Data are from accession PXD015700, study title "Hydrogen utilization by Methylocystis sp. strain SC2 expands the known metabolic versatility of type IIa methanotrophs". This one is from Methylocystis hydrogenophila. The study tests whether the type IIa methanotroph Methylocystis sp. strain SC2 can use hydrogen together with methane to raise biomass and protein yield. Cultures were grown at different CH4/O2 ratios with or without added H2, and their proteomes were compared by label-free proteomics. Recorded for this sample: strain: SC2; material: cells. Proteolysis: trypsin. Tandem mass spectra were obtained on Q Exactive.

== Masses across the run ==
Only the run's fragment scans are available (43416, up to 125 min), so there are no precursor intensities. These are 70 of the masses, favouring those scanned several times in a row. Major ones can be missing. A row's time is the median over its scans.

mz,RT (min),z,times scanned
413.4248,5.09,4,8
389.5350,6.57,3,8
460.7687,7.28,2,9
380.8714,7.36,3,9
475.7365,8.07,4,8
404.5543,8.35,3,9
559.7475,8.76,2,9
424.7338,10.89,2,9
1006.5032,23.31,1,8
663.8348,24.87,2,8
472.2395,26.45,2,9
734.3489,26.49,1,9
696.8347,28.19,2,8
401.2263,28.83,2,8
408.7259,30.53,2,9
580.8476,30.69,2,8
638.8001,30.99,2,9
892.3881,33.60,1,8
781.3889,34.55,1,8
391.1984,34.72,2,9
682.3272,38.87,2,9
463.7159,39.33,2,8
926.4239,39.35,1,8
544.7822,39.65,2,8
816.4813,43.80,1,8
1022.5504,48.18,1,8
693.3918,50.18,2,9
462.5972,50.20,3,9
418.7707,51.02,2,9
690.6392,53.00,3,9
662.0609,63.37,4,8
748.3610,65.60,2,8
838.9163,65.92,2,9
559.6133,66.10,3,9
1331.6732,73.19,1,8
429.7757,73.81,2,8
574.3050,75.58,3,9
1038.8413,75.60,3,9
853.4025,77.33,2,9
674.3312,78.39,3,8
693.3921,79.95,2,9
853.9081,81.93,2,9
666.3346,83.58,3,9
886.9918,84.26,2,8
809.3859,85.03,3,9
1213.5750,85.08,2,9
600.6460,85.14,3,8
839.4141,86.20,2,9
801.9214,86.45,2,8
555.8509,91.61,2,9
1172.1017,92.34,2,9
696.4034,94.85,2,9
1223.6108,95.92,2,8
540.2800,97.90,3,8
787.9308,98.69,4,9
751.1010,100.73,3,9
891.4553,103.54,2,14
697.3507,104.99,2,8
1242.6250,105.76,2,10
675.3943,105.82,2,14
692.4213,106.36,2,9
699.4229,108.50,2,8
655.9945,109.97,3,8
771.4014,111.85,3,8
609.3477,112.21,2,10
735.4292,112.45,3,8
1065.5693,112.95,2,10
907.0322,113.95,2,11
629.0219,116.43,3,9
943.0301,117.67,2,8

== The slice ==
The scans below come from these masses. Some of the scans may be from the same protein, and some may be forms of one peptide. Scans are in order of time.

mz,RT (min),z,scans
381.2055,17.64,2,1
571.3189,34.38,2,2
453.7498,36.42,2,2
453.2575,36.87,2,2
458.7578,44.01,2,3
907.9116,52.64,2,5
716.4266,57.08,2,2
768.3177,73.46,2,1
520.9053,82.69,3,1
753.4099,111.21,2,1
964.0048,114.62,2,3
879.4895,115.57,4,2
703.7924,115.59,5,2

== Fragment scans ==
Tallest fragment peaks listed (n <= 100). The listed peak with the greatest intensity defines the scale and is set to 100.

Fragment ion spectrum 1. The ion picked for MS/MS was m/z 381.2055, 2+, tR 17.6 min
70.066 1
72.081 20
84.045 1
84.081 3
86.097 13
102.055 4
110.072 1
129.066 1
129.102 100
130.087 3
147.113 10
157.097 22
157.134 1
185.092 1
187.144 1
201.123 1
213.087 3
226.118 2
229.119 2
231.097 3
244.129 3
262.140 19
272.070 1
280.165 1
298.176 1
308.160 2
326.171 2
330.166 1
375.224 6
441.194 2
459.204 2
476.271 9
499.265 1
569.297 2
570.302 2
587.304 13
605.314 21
Candidate: GVETIDK
Conf.: high, 99%
Source protein: NADH-quinone oxidoreductase subunit NuoF (F7D13_05520, A0ABX6EHB3, Methylocystis rosea)
Annotated peaks:
m/z 129.10: a2
m/z 157.10: b2
m/z 605.31: y5
m/z 72.08: immonium V
m/z 262.14: y2
m/z 86.10: immonium L/I
m/z 587.30: y5-H2O
m/z 147.11: y1
m/z 476.27: y4
m/z 375.22: y3
m/z 102.06: immonium E
m/z 231.10: internal ET
m/z 213.09: internal ET-H2O
m/z 84.08: immonium K-NH3
m/z 244.13: y2-H2O
m/z 130.09: y1-NH3
m/z 229.12: internal VE
m/z 84.05: immonium E-H2O
m/z 201.12: internal VE-CO
m/z 330.17: internal VET

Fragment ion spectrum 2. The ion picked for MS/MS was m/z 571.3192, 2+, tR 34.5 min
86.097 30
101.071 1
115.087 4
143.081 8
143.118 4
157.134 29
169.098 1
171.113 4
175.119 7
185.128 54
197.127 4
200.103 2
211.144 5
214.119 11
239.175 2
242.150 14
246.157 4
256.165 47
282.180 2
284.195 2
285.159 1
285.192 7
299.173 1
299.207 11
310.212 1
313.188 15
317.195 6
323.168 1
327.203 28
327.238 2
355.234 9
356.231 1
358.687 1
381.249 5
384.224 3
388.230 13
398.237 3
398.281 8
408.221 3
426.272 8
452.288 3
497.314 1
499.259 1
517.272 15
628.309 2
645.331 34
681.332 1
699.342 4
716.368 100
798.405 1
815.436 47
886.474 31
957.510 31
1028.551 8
Candidate: LAAAVAQEAAAR
Conf.: high, 99%
Source protein: NADH-quinone oxidoreductase subunit NuoF (F7D13_05520, A0ABX6EHB3, Methylocystis rosea)
Annotated peaks:
m/z 716.37: y7
m/z 185.13: b2
m/z 815.44: y8
m/z 256.17: b3
m/z 645.33: y6
m/z 957.51: y10
m/z 886.47: y9
m/z 86.10: immonium L/I
m/z 157.13: a2
m/z 327.20: b4
m/z 517.27: y5
m/z 313.19: internal AAAV
m/z 242.15: internal AAV
m/z 388.23: y4
m/z 299.21: a4
m/z 214.12: internal AAA
m/z 1028.55: y11
m/z 143.08: internal AA
m/z 426.27: b5
m/z 175.12: y1
m/z 317.20: y3
m/z 143.12: internal AV-CO
m/z 171.11: internal AV
m/z 246.16: y2
m/z 699.34: y7-NH3
m/z 115.09: internal AA-CO
m/z 408.22: y8(2+)
m/z 628.31: y6-NH3
m/z 200.10: internal AQ
m/z 358.69: y7(2+)
m/z 499.26: y5-H2O
m/z 798.41: y8-NH3
m/z 299.17: internal VAQ
m/z 323.17: y6(2+)
m/z 101.07: immonium Q

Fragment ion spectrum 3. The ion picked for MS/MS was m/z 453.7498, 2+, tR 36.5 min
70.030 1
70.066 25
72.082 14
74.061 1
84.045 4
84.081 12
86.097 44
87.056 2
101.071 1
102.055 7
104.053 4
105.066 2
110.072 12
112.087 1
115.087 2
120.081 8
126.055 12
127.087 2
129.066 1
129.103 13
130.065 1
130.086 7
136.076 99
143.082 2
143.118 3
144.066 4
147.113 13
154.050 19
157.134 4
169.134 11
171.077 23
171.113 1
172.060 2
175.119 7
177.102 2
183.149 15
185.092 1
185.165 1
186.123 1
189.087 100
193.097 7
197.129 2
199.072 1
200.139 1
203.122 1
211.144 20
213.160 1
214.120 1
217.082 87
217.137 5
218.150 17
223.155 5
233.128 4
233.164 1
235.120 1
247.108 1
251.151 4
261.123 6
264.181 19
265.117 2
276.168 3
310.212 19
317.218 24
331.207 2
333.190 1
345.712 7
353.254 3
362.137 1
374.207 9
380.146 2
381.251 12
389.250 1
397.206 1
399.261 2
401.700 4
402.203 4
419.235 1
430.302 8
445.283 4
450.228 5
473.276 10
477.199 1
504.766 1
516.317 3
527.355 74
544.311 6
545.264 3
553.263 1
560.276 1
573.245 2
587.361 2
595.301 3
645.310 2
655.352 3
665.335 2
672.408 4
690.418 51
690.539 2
Candidate: SEYPIVAK
Conf.: high, 99%
Source protein: NADH-quinone oxidoreductase subunit NuoF (F7D13_05520, A0ABX6EHB3, Methylocystis rosea)
Annotated peaks:
m/z 189.09: a2
m/z 136.08: immonium Y
m/z 217.08: b2
m/z 527.36: y5
m/z 690.42: y6
m/z 86.10: immonium L/I
m/z 70.07: immonium P
m/z 317.22: y3
m/z 211.14: internal PI
m/z 264.18: y5(2+)
m/z 310.21: internal PIV
m/z 218.15: y2
m/z 183.15: internal PI-CO
m/z 72.08: immonium V
m/z 147.11: y1
m/z 129.10: y1-H2O
m/z 84.08: immonium K-NH3
m/z 381.25: internal PIVA
m/z 473.28: internal YPIV
m/z 374.21: internal YPI
m/z 430.30: y4
m/z 130.09: y1-NH3
m/z 345.71: y6(2+)
m/z 102.06: immonium E
m/z 261.12: internal YP
m/z 84.05: immonium E-H2O
m/z 233.13: internal YP-CO
m/z 143.12: internal VA-CO
m/z 380.15: b3
m/z 199.07: b2-H2O
m/z 200.14: y2-H2O
m/z 171.11: internal VA
m/z 213.16: internal IV
m/z 185.17: internal IV-CO
m/z 477.20: b4
m/z 362.14: b3-H2O

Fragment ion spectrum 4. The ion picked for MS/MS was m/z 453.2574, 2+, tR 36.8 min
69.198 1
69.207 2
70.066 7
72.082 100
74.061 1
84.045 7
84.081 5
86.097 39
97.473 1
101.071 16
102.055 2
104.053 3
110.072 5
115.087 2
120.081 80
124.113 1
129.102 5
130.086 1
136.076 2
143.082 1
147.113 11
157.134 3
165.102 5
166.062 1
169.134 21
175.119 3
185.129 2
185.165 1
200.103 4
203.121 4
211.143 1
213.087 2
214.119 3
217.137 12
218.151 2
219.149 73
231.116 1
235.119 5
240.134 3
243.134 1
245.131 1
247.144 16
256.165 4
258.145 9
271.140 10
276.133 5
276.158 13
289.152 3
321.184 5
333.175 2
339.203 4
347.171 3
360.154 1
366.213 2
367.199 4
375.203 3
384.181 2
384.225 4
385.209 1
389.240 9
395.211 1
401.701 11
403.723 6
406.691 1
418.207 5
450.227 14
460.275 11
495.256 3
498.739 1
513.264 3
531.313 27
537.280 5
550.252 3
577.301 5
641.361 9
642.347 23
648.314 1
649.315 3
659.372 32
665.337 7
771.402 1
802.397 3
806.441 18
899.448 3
Candidate: VFQAAIEK
Conf.: high, 99%
Source protein: NADH-quinone oxidoreductase subunit NuoF (F7D13_05520, A0ABX6EHB3, Methylocystis rosea)
Annotated peaks:
m/z 72.08: immonium V
m/z 120.08: immonium F
m/z 219.15: a2
m/z 86.10: immonium L/I
m/z 659.37: y6
m/z 531.31: y5
m/z 642.35: y6-NH3
m/z 806.44: y7
m/z 101.07: immonium Q
m/z 247.14: b2
m/z 276.16: y2
m/z 147.11: y1
m/z 460.28: y4
m/z 271.14: internal QAA
m/z 389.24: y3
m/z 641.36: y6-H2O
m/z 258.15: y2-H2O
m/z 84.05: immonium E-H2O
m/z 403.72: y7(2+)
m/z 129.10: y1-H2O
m/z 276.13: internal FQ
m/z 418.21: internal FQAA
m/z 84.08: immonium K-NH3
m/z 321.18: y6-H2O(2+)
m/z 256.17: internal AAI
m/z 200.10: internal QA
m/z 384.23: internal QAAI
m/z 375.20: b3
m/z 157.13: internal AI-CO
m/z 347.17: internal FQA
m/z 102.06: immonium E
m/z 115.09: internal AA-CO
m/z 185.13: internal AI
m/z 385.21: internal AAIE
m/z 395.21: y7-NH3(2+)
m/z 130.09: y1-NH3
m/z 243.13: internal IE
m/z 143.08: internal AA

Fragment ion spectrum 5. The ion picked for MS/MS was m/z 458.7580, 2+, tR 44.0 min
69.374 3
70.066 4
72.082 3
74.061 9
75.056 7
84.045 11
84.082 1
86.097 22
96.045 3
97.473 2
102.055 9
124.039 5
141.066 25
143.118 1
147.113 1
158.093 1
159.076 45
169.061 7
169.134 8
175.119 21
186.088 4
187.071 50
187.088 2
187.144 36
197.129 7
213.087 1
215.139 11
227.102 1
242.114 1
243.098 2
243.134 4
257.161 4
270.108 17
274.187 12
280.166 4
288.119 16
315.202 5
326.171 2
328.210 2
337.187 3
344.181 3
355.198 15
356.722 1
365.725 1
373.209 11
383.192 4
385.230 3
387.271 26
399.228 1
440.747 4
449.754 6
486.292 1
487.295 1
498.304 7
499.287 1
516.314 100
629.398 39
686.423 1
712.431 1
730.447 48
Candidate: GETIEIVR
Conf.: high, 99%
Source protein: NADH-quinone oxidoreductase subunit NuoF (F7D13_05520, A0ABX6EHB3, Methylocystis rosea)
Annotated peaks:
m/z 516.31: y4
m/z 187.07: b2
m/z 730.45: y6
m/z 159.08: a2
m/z 629.40: y5
m/z 187.14: internal TI-CO
m/z 387.27: y3
m/z 86.10: immonium L/I
m/z 175.12: y1
m/z 270.11: b3-H2O
m/z 288.12: b3
m/z 274.19: y2
m/z 84.05: immonium E-H2O
m/z 215.14: internal TI
m/z 102.06: immonium E
m/z 74.06: immonium T
m/z 197.13: internal TI-H2O
m/z 169.06: b2-H2O
m/z 498.30: y4-H2O
m/z 449.75: p-H2O(2+)
m/z 315.20: y5(2+)
m/z 383.19: b4-H2O
m/z 257.16: y2-NH3
m/z 243.13: internal IE
m/z 344.18: internal ETI
m/z 72.08: immonium V
m/z 326.17: internal ETI-H2O
m/z 158.09: y1-NH3
m/z 356.72: y6-H2O(2+)
m/z 712.43: y6-H2O
m/z 365.73: y6(2+)
m/z 499.29: y4-NH3

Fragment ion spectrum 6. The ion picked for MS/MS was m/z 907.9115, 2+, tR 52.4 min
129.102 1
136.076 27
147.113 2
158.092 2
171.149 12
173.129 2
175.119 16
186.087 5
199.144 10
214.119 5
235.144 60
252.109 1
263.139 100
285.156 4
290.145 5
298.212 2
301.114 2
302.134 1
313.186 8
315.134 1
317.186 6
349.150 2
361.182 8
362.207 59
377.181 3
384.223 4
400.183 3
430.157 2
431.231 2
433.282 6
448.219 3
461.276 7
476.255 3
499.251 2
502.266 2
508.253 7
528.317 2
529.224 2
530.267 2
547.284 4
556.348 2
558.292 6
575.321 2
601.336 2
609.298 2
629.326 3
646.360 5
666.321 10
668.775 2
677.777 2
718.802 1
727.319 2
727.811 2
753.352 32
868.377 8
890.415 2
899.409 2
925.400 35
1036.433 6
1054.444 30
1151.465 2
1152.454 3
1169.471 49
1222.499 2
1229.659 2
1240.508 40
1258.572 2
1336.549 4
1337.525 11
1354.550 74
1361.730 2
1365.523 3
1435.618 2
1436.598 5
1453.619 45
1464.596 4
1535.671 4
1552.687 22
Candidate: YVVVNADEGDSGTFADR
Conf.: high, 99%
Source protein: NADH-quinone oxidoreductase subunit NuoF (F7D13_05520, A0ABX6EHB3, Methylocystis rosea)
Annotated peaks:
m/z 263.14: b2
m/z 1354.55: y13
m/z 235.14: a2
m/z 362.21: b3
m/z 1169.47: y11
m/z 1453.62: y14
m/z 1240.51: y12
m/z 925.40: y9
m/z 753.35: y7
m/z 1054.44: y10
m/z 136.08: immonium Y
m/z 1552.69: y15
m/z 175.12: y1
m/z 171.15: internal VV-CO
m/z 1337.53: y13-NH3
m/z 199.14: internal VV
m/z 666.32: y6
m/z 313.19: internal VVN
m/z 361.18: y3
m/z 868.38: y8
m/z 461.28: b4
m/z 508.25: y4
m/z 433.28: a4
m/z 1036.43: y10-H2O
m/z 558.29: b5-NH3
m/z 214.12: internal VN
m/z 186.09: internal NA
m/z 290.15: y2
m/z 646.36: b6
m/z 1436.60: y14-NH3
m/z 1336.55: y13-H2O
m/z 285.16: internal VNA
m/z 384.22: internal VVNA
m/z 1535.67: y15-NH3
m/z 400.18: internal VNAD
m/z 629.33: b6-NH3
m/z 1152.45: y11-NH3
m/z 377.18: internal GTFA
m/z 1222.50: y12-H2O
m/z 158.09: y1-NH3
m/z 1151.47: y11-H2O
m/z 609.30: y5
m/z 430.16: internal NADE
m/z 677.78: y13(2+)
m/z 298.21: internal VVV
m/z 301.11: internal NAD
m/z 1435.62: y14-H2O
m/z 727.32: y14(2+)
m/z 575.32: b5
m/z 668.78: y13-H2O(2+)
m/z 718.80: y14-NH3(2+)

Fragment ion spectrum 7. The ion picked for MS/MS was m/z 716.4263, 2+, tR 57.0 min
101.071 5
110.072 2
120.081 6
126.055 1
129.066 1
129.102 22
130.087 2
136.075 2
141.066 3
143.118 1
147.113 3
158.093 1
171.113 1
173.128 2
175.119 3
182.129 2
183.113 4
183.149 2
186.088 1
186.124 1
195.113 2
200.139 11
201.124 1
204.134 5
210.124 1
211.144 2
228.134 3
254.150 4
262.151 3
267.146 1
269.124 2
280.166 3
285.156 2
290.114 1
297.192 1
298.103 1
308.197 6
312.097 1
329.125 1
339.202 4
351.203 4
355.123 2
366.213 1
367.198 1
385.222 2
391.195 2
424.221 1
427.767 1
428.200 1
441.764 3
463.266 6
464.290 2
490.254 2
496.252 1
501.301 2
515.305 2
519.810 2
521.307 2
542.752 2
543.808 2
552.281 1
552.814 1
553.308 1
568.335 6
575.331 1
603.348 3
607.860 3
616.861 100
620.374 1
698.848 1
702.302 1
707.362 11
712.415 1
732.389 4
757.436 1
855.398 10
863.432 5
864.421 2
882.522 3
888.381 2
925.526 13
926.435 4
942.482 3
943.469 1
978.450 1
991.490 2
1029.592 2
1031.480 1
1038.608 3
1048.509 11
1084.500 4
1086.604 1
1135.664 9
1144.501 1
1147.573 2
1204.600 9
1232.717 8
Candidate: AKPPLPAHVGLFGK
Conf.: high, 99%
Source protein: NADH-quinone oxidoreductase subunit NuoF (F7D13_05520, A0ABX6EHB3, Methylocystis rosea)
Annotated peaks:
m/z 616.86: y12(2+)
m/z 129.10: y1-H2O
m/z 925.53: y9
m/z 200.14: b2
m/z 1135.66: y11
m/z 1232.72: y12
m/z 308.20: internal PPL
m/z 463.27: y9(2+)
m/z 568.34: y11(2+)
m/z 120.08: immonium F
m/z 204.13: y2
m/z 351.20: y3
m/z 183.11: b2-NH3
m/z 280.17: b3-NH3
m/z 603.35: y6-NH3
m/z 147.11: y1
m/z 1038.61: y10
m/z 183.15: internal PL-CO
m/z 211.14: internal PL
m/z 195.11: internal PP
m/z 130.09: y1-NH3
m/z 521.31: y5
m/z 519.81: y10(2+)
m/z 110.07: immonium H
m/z 464.29: y4
m/z 182.13: b2-H2O
m/z 757.44: y7
m/z 143.12: internal GL-CO
m/z 171.11: internal GL
m/z 186.12: y2-H2O
m/z 297.19: b3
m/z 620.37: y6
m/z 575.33: internal PAHVGL

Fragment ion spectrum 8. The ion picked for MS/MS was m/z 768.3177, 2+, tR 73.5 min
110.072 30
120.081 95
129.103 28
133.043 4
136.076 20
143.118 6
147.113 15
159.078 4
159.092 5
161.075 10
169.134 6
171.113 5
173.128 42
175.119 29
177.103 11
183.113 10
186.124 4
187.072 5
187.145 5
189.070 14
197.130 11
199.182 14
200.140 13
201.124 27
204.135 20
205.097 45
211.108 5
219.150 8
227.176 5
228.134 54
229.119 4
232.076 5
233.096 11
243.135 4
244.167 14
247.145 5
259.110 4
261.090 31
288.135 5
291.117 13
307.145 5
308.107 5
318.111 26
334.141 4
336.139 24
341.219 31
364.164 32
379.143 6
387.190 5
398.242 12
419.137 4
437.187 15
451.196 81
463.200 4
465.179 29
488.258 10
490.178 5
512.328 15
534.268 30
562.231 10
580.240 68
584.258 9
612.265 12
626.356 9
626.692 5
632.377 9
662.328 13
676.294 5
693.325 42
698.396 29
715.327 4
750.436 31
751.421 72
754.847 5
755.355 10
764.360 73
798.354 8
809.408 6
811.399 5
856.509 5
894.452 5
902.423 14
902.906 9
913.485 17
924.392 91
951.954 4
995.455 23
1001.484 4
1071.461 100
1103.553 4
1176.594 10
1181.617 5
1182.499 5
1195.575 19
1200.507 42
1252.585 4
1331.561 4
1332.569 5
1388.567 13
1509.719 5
Candidate: FGMEFC(+57.02)AIESC(+57.02)GK
Conf.: high, 99%
Source protein: NADH-quinone oxidoreductase subunit NuoF (F7D13_05520, A0ABX6EHB3, Methylocystis rosea)
Annotated peaks:
m/z 1071.46: y9
m/z 120.08: immonium F
m/z 924.39: y8
m/z 451.20: y4
m/z 764.36: y7
m/z 580.24: y5
m/z 205.10: b2
m/z 693.33: y6
m/z 1200.51: y10
m/z 364.16: y3
m/z 261.09: internal ME
m/z 465.18: b4
m/z 129.10: y1-H2O
m/z 318.11: internal GME
m/z 336.14: b3
m/z 204.14: y2
m/z 437.19: a4
m/z 147.11: y1
m/z 189.07: internal GM
m/z 1388.57: y12
m/z 177.10: a2
m/z 233.10: internal ME-CO
m/z 562.23: y5-H2O
m/z 161.08: internal GM-CO
m/z 379.14: internal FC(+57.02)A
m/z 1182.50: y10-H2O
m/z 232.08: internal C(+57.02)A
m/z 676.29: y6-NH3
m/z 1332.57: y11 13C
m/z 308.11: internal FC(+57.02)
m/z 243.14: internal IE
m/z 1331.56: y11
m/z 133.04: immonium C(cam)
m/z 186.12: y2-H2O

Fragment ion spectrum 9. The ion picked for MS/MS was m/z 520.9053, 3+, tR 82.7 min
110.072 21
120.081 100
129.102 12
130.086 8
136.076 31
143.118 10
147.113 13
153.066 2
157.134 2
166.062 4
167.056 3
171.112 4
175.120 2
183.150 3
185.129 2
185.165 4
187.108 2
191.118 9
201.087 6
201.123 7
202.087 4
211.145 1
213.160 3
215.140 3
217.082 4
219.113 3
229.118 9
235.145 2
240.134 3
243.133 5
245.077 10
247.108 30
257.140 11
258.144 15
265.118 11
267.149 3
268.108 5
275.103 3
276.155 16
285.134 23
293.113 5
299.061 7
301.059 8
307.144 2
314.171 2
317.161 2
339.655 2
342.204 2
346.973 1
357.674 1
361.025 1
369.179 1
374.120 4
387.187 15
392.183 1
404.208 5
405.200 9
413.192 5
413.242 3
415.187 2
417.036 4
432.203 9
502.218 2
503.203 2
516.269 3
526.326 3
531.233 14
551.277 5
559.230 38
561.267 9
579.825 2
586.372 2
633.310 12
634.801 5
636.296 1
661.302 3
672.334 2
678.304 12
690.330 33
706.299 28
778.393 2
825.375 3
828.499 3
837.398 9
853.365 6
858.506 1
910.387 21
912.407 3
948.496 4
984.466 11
Candidate: EYFHFFGLDEEK
Conf.: high, 99%
Source protein: Aspartate carbamoyltransferase (pyrB, A0A9W6GUK3, Methylocystis echinoides)
Annotated peaks:
m/z 120.08: immonium F
m/z 559.23: b4-H2O
m/z 690.33: y6
m/z 136.08: immonium Y
m/z 706.30: b5-H2O
m/z 285.13: internal FH
m/z 110.07: immonium H
m/z 910.39: b7-H2O
m/z 276.16: y2
m/z 258.14: y2-H2O
m/z 387.19: y3-H2O
m/z 147.11: y1
m/z 633.31: y5
m/z 129.10: y1-H2O
m/z 265.12: a2
m/z 257.14: internal FH-CO
m/z 984.47: y8
m/z 143.12: internal GL-CO
m/z 245.08: internal DE
m/z 405.20: y3
m/z 561.27: y9(2+)
m/z 229.12: internal LD
m/z 432.20: internal FHF
m/z 837.40: y7
m/z 130.09: y1-NH3
m/z 201.12: internal LD-CO
m/z 853.37: b6-H2O
m/z 634.80: y10(2+)
m/z 293.11: b2
m/z 217.08: internal DE-CO
m/z 171.11: internal GL
m/z 374.12: internal DEE
m/z 275.10: b2-H2O
m/z 503.20: y4-NH3
m/z 502.22: y4-H2O
m/z 317.16: y5(2+)

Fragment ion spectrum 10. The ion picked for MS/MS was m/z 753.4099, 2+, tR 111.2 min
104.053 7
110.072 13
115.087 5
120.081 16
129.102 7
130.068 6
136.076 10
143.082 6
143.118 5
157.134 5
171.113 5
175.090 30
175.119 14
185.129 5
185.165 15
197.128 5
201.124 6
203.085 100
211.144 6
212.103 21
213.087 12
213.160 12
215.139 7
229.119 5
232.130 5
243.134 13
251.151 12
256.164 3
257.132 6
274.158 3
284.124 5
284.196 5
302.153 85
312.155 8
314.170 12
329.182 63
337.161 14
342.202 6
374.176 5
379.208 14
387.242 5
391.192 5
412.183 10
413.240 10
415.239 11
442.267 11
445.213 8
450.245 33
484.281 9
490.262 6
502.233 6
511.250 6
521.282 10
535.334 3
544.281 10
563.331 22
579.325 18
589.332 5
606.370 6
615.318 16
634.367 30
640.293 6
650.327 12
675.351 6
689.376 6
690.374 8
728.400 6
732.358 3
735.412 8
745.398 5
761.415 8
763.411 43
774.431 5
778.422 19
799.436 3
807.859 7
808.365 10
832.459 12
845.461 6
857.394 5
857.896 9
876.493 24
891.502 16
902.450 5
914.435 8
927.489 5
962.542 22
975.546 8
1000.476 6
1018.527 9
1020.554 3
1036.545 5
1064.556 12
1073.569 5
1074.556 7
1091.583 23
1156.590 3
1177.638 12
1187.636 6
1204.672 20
Candidate: MAVLEALAQHLPNV
Conf.: high, 99%
Source protein: Aspartate carbamoyltransferase (pyrB, A0A9W6GUK3, Methylocystis echinoides)
Annotated peaks:
m/z 203.09: b2
m/z 302.15: b3
m/z 329.18: y3
m/z 450.25: internal LAQH
m/z 175.09: a2
m/z 1091.58: y10
m/z 962.54: y9
m/z 212.10: internal PN
m/z 1204.67: y11
m/z 778.42: y7
m/z 579.33: y5
m/z 615.32: b6
m/z 891.50: y8
m/z 185.17: internal VL-CO
m/z 379.21: internal QHL
m/z 337.16: internal AQH
m/z 110.07: immonium H
m/z 243.13: internal LE
m/z 213.16: internal VL
m/z 1177.64: b11
m/z 1064.56: b10
m/z 314.17: internal LEA
m/z 251.15: internal HL
m/z 415.24: b4
m/z 442.27: y4
m/z 544.28: b5
m/z 413.24: internal AVLE
m/z 312.16: y3-NH3
m/z 104.05: immonium M
m/z 215.14: internal LE-CO
m/z 1074.56: y10-NH3
m/z 342.20: internal VLE
m/z 211.14: internal LP
m/z 728.40: b7
m/z 1187.64: y11-NH3
m/z 387.24: a4
m/z 927.49: b9
m/z 284.20: internal AVL
m/z 185.13: internal AL
m/z 1073.57: y10-H2O
m/z 157.13: internal AL-CO
m/z 232.13: y2
m/z 171.11: internal AV
m/z 143.12: internal AV-CO
m/z 799.44: b8
m/z 256.16: internal ALA
m/z 274.16: a3

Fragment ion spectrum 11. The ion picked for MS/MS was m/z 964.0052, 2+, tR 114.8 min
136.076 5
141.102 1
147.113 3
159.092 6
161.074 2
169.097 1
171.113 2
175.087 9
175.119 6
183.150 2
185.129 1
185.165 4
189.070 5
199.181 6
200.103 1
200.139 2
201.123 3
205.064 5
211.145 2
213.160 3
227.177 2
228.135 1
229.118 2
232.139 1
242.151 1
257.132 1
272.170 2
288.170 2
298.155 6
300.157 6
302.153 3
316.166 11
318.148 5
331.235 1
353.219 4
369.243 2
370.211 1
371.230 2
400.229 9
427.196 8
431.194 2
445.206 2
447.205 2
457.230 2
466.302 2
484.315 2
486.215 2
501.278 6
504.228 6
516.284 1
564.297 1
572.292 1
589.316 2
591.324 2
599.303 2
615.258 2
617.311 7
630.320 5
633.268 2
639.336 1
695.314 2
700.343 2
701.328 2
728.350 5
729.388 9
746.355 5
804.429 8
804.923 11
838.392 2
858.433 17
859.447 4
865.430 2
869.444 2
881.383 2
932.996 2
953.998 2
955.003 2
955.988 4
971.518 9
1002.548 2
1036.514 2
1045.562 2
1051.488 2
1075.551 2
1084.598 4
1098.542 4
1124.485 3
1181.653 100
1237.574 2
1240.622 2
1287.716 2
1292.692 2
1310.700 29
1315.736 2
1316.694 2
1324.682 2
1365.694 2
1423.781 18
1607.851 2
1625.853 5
Candidate: GM(+15.99)LWLEPLIEVETPAGR
Conf.: fairly high, 85%
Could also be: GMLW(+15.99)LEPLIEVETPAGR (very low, 10%)
Source protein: NADH-quinone oxidoreductase subunit NuoF (F7D13_05520, A0ABX6EHB3, Methylocystis rosea)
Annotated peaks for the first candidate:
m/z 1181.65: y11
m/z 1310.70: y12
m/z 1423.78: y13
m/z 858.43: y8
m/z 729.39: y7
m/z 400.23: y4
m/z 971.52: y9
m/z 617.31: b5
m/z 501.28: y5
m/z 159.09: immonium W
m/z 504.23: b4
m/z 175.12: y1
m/z 199.18: internal LI-CO
m/z 630.32: y6
m/z 746.36: b6
m/z 728.35: b6-H2O
m/z 205.06: b2
m/z 318.15: b3
m/z 1084.60: y10
m/z 201.12: internal EV-CO
m/z 183.15: internal PL-CO
m/z 227.18: internal LI
m/z 599.30: b5-H2O
m/z 211.15: internal PL
m/z 955.00: p-H2O(2+)
m/z 486.22: b4-H2O
m/z 591.32: y11(2+)
m/z 589.32: a5
m/z 1292.69: y12-H2O
m/z 229.12: internal EV
m/z 447.21: internal M(+15.99)LW
m/z 141.10: internal PA-CO
m/z 169.10: internal PA
m/z 232.14: y2

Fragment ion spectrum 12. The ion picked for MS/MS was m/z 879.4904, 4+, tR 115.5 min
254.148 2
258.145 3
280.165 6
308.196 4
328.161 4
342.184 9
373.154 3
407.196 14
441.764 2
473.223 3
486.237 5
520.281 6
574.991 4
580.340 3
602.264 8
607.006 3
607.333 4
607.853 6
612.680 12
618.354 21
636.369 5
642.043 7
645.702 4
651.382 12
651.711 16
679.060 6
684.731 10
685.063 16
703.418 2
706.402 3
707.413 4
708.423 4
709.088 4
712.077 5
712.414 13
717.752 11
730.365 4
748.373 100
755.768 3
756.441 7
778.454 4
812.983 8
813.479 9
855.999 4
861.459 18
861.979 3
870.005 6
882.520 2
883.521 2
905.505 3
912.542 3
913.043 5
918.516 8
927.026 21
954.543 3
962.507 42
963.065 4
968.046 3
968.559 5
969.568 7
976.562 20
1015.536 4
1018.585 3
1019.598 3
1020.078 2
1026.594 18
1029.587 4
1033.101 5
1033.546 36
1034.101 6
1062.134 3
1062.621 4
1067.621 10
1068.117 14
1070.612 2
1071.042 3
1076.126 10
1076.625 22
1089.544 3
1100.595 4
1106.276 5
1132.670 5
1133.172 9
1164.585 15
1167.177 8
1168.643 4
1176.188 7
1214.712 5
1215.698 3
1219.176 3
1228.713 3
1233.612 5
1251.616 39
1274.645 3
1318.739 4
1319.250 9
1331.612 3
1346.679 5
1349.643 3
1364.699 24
Candidate: AKPPLPAHVGLFGKPTVINNVLSMATIPMIMEK
Conf.: high, 99%
Source protein: NADH-quinone oxidoreductase subunit NuoF (F7D13_05520, A0ABX6EHB3, Methylocystis rosea)
Annotated peaks:
m/z 748.37: y6
m/z 962.51: y8
m/z 1251.62: y11
m/z 1033.55: y9
m/z 1364.70: y12
m/z 1076.63: b21(2+) 13C
m/z 1026.59: b20(2+)
m/z 861.46: y7
m/z 685.06: b20(3+) 13C
m/z 1164.59: y10
m/z 1068.12: b21-NH3(2+) 13C
m/z 407.20: y3
m/z 717.75: b21(3+)
m/z 684.73: b20(3+)
m/z 1067.62: b21-NH3(2+)
m/z 1076.13: b21(2+)
m/z 1319.25: b26-H2O(2+) 13C
m/z 1133.17: b22(2+) 13C
m/z 342.18: internal IPM
m/z 1167.18: b23-H2O(2+)
m/z 602.26: internal PMIME
m/z 969.57: b19(2+)
m/z 1176.19: b23(2+)
m/z 520.28: y4
m/z 280.17: b3-NH3
m/z 1233.61: y11-H2O
m/z 1132.67: b22(2+)
m/z 968.56: b10
m/z 1346.68: y12-H2O
m/z 913.04: b18(2+) 13C
m/z 328.16: internal NNV
m/z 308.20: internal PPL
m/z 856.00: b17(2+)
m/z 1015.54: y9-H2O
m/z 730.37: y6-H2O
m/z 1318.74: b26-H2O(2+)
m/z 912.54: b18(2+)
m/z 258.15: y2-H2O
m/z 473.22: internal PMIM
m/z 1228.71: b12

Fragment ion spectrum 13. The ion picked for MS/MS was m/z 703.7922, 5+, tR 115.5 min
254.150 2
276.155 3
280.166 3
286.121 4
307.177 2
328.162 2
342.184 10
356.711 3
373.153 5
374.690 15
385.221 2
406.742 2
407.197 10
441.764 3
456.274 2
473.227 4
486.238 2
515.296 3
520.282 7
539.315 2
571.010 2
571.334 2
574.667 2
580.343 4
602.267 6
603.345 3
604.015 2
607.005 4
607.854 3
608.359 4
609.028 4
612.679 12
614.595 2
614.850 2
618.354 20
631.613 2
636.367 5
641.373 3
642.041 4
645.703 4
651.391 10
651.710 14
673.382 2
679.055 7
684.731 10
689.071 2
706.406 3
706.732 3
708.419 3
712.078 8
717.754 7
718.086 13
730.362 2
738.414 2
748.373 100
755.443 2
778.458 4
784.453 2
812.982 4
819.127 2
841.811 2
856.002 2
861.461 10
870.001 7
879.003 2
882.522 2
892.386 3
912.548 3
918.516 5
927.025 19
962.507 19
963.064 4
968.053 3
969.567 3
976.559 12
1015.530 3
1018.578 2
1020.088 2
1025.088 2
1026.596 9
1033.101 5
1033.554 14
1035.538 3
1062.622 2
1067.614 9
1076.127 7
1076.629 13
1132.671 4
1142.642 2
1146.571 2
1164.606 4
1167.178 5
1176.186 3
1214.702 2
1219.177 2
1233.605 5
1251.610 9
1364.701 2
Same neutral mass as scan 12, at another charge and at about the same time. Recurring here: that scan's y3, y4, y6, y7, y8, y9, y11 and y12.
Candidate: AKPPLPAHVGLFGKPTVINNVLSMATIPMIMEK
Conf.: high, 99%
Source protein: NADH-quinone oxidoreductase subunit NuoF (F7D13_05520, A0ABX6EHB3, Methylocystis rosea)
Annotated peaks:
m/z 748.37: y6
m/z 962.51: y8
m/z 374.69: y6(2+)
m/z 1033.55: y9
m/z 718.09: b21(3+) 13C
m/z 1076.63: b21(2+) 13C
m/z 407.20: y3
m/z 684.73: b20(3+)
m/z 342.18: internal IPM
m/z 861.46: y7
m/z 1251.61: y11
m/z 1026.60: b20(2+)
m/z 1067.61: b21-NH3(2+)
m/z 520.28: y4
m/z 717.75: b21(3+)
m/z 1076.13: b21(2+)
m/z 602.27: internal PMIME
m/z 1233.61: y11-H2O
m/z 1167.18: b23-H2O(2+)
m/z 1132.67: b22(2+)
m/z 473.23: internal PMIM
m/z 280.17: b3-NH3
m/z 1176.19: b23(2+)
m/z 969.57: b19(2+)
m/z 276.16: y2
m/z 1015.53: y9-H2O
m/z 912.55: b18(2+)
m/z 328.16: internal NNV
m/z 1146.57: y10-H2O
m/z 571.01: b17(3+)
m/z 755.44: b22(3+)
m/z 784.45: b23(3+)
m/z 456.27: b9(2+)
m/z 1364.70: y12
m/z 730.36: y6-H2O
m/z 856.00: b17(2+)
m/z 406.74: b8(2+)

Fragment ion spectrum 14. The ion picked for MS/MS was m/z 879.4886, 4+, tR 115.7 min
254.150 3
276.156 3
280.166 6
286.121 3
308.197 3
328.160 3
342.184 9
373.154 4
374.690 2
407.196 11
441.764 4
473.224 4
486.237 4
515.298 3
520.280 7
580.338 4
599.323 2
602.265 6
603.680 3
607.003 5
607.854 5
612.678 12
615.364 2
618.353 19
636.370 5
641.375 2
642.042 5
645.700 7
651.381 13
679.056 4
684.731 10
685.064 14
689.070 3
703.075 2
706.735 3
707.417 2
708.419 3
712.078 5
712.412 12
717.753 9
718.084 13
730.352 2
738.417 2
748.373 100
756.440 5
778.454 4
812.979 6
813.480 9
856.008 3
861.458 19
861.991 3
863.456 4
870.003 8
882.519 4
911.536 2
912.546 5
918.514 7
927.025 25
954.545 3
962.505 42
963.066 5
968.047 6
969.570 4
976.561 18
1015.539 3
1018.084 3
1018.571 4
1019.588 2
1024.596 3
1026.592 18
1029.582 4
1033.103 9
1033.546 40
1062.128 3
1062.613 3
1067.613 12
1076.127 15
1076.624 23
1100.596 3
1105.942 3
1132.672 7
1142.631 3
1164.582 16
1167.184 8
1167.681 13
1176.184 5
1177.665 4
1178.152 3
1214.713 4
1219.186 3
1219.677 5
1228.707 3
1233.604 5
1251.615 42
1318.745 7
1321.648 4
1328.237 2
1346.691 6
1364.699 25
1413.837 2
Same neutral mass as scan 13, at another charge and at about the same time. The peaks in common include scan 13's y4, y6, y6(2+), y7, y8, y9, y11 and y12.
Candidate: AKPPLPAHVGLFGKPTVINNVLSMATIPMIMEK
Conf.: high, 99%
Source protein: NADH-quinone oxidoreductase subunit NuoF (F7D13_05520, A0ABX6EHB3, Methylocystis rosea)
Annotated peaks:
m/z 748.37: y6
m/z 962.51: y8
m/z 1251.62: y11
m/z 1033.55: y9
m/z 1364.70: y12
m/z 1076.62: b21(2+) 13C
m/z 861.46: y7
m/z 1026.59: b20(2+)
m/z 1164.58: y10
m/z 1076.13: b21(2+)
m/z 685.06: b20(3+) 13C
m/z 718.08: b21(3+) 13C
m/z 1167.68: b23-NH3(2+)
m/z 1067.61: b21-NH3(2+)
m/z 407.20: y3
m/z 684.73: b20(3+)
m/z 342.18: internal IPM
m/z 717.75: b21(3+)
m/z 1167.18: b23-H2O(2+)
m/z 1318.75: b26-H2O(2+)
m/z 520.28: y4
m/z 1132.67: b22(2+)
m/z 602.27: internal PMIME
m/z 1346.69: y12-H2O
m/z 280.17: b3-NH3
m/z 1176.18: b23(2+)
m/z 912.55: b18(2+)
m/z 1233.60: y11-H2O
m/z 969.57: b19(2+)
m/z 473.22: internal PMIM
m/z 1015.54: y9-H2O
m/z 308.20: internal PPL
m/z 328.16: internal NNV
m/z 1105.94: y31(3+)
m/z 1018.08: b20-NH3(2+)
m/z 856.01: b17(2+)
m/z 276.16: y2
m/z 707.42: b14(2+)
m/z 1413.84: b14
m/z 615.36: internal PLPAHV
m/z 374.69: y6(2+)

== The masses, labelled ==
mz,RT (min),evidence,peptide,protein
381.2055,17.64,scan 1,GVETIDK,NADH-quinone oxidoreductase subunit NuoF (A0ABX6EHB3)
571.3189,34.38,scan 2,LAAAVAQEAAAR,NADH-quinone oxidoreductase subunit NuoF (A0ABX6EHB3)
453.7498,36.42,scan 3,SEYPIVAK,NADH-quinone oxidoreductase subunit NuoF (A0ABX6EHB3)
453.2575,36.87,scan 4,VFQAAIEK,NADH-quinone oxidoreductase subunit NuoF (A0ABX6EHB3)
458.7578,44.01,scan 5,GETIEIVR,NADH-quinone oxidoreductase subunit NuoF (A0ABX6EHB3)
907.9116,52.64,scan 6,YVVVNADEGDSGTFADR,NADH-quinone oxidoreductase subunit NuoF (A0ABX6EHB3)
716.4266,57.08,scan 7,AKPPLPAHVGLFGK,NADH-quinone oxidoreductase subunit NuoF (A0ABX6EHB3)
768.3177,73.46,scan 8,FGMEFC(+57.02)AIESC(+57.02)GK,NADH-quinone oxidoreductase subunit NuoF (A0ABX6EHB3)
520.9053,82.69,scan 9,EYFHFFGLDEEK,pyrB
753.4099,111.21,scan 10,MAVLEALAQHLPNV,pyrB
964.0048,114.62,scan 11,GM(+15.99)LWLEPLIEVETPAGR (site uncertain),NADH-quinone oxidoreductase subunit NuoF (A0ABX6EHB3)
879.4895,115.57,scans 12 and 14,AKPPLPAHVGLFGKPTVINNVLSMATIPMIMEK,NADH-quinone oxidoreductase subunit NuoF (A0ABX6EHB3)
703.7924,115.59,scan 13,AKPPLPAHVGLFGKPTVINNVLSMATIPMIMEK,NADH-quinone oxidoreductase subunit NuoF (A0ABX6EHB3)

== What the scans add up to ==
- Scans 1, 2, 3, 4, 5, 6, 7, 8, 11, 12, 13 and 14: 10 peptides of NADH-quinone oxidoreductase subunit NuoF (F7D13_05520, A0ABX6EHB3, Methylocystis rosea). These scans cover residues 20-39, 44-60, 175-191, 223-238, 288-320, 430-442 and 453-459 of its 516 residues.
- Scans 9 and 10: 2 peptides of Aspartate carbamoyltransferase (pyrB, A0A9W6GUK3, Methylocystis echinoides). These scans cover residues 244-255 and 301-314 of its 314 residues.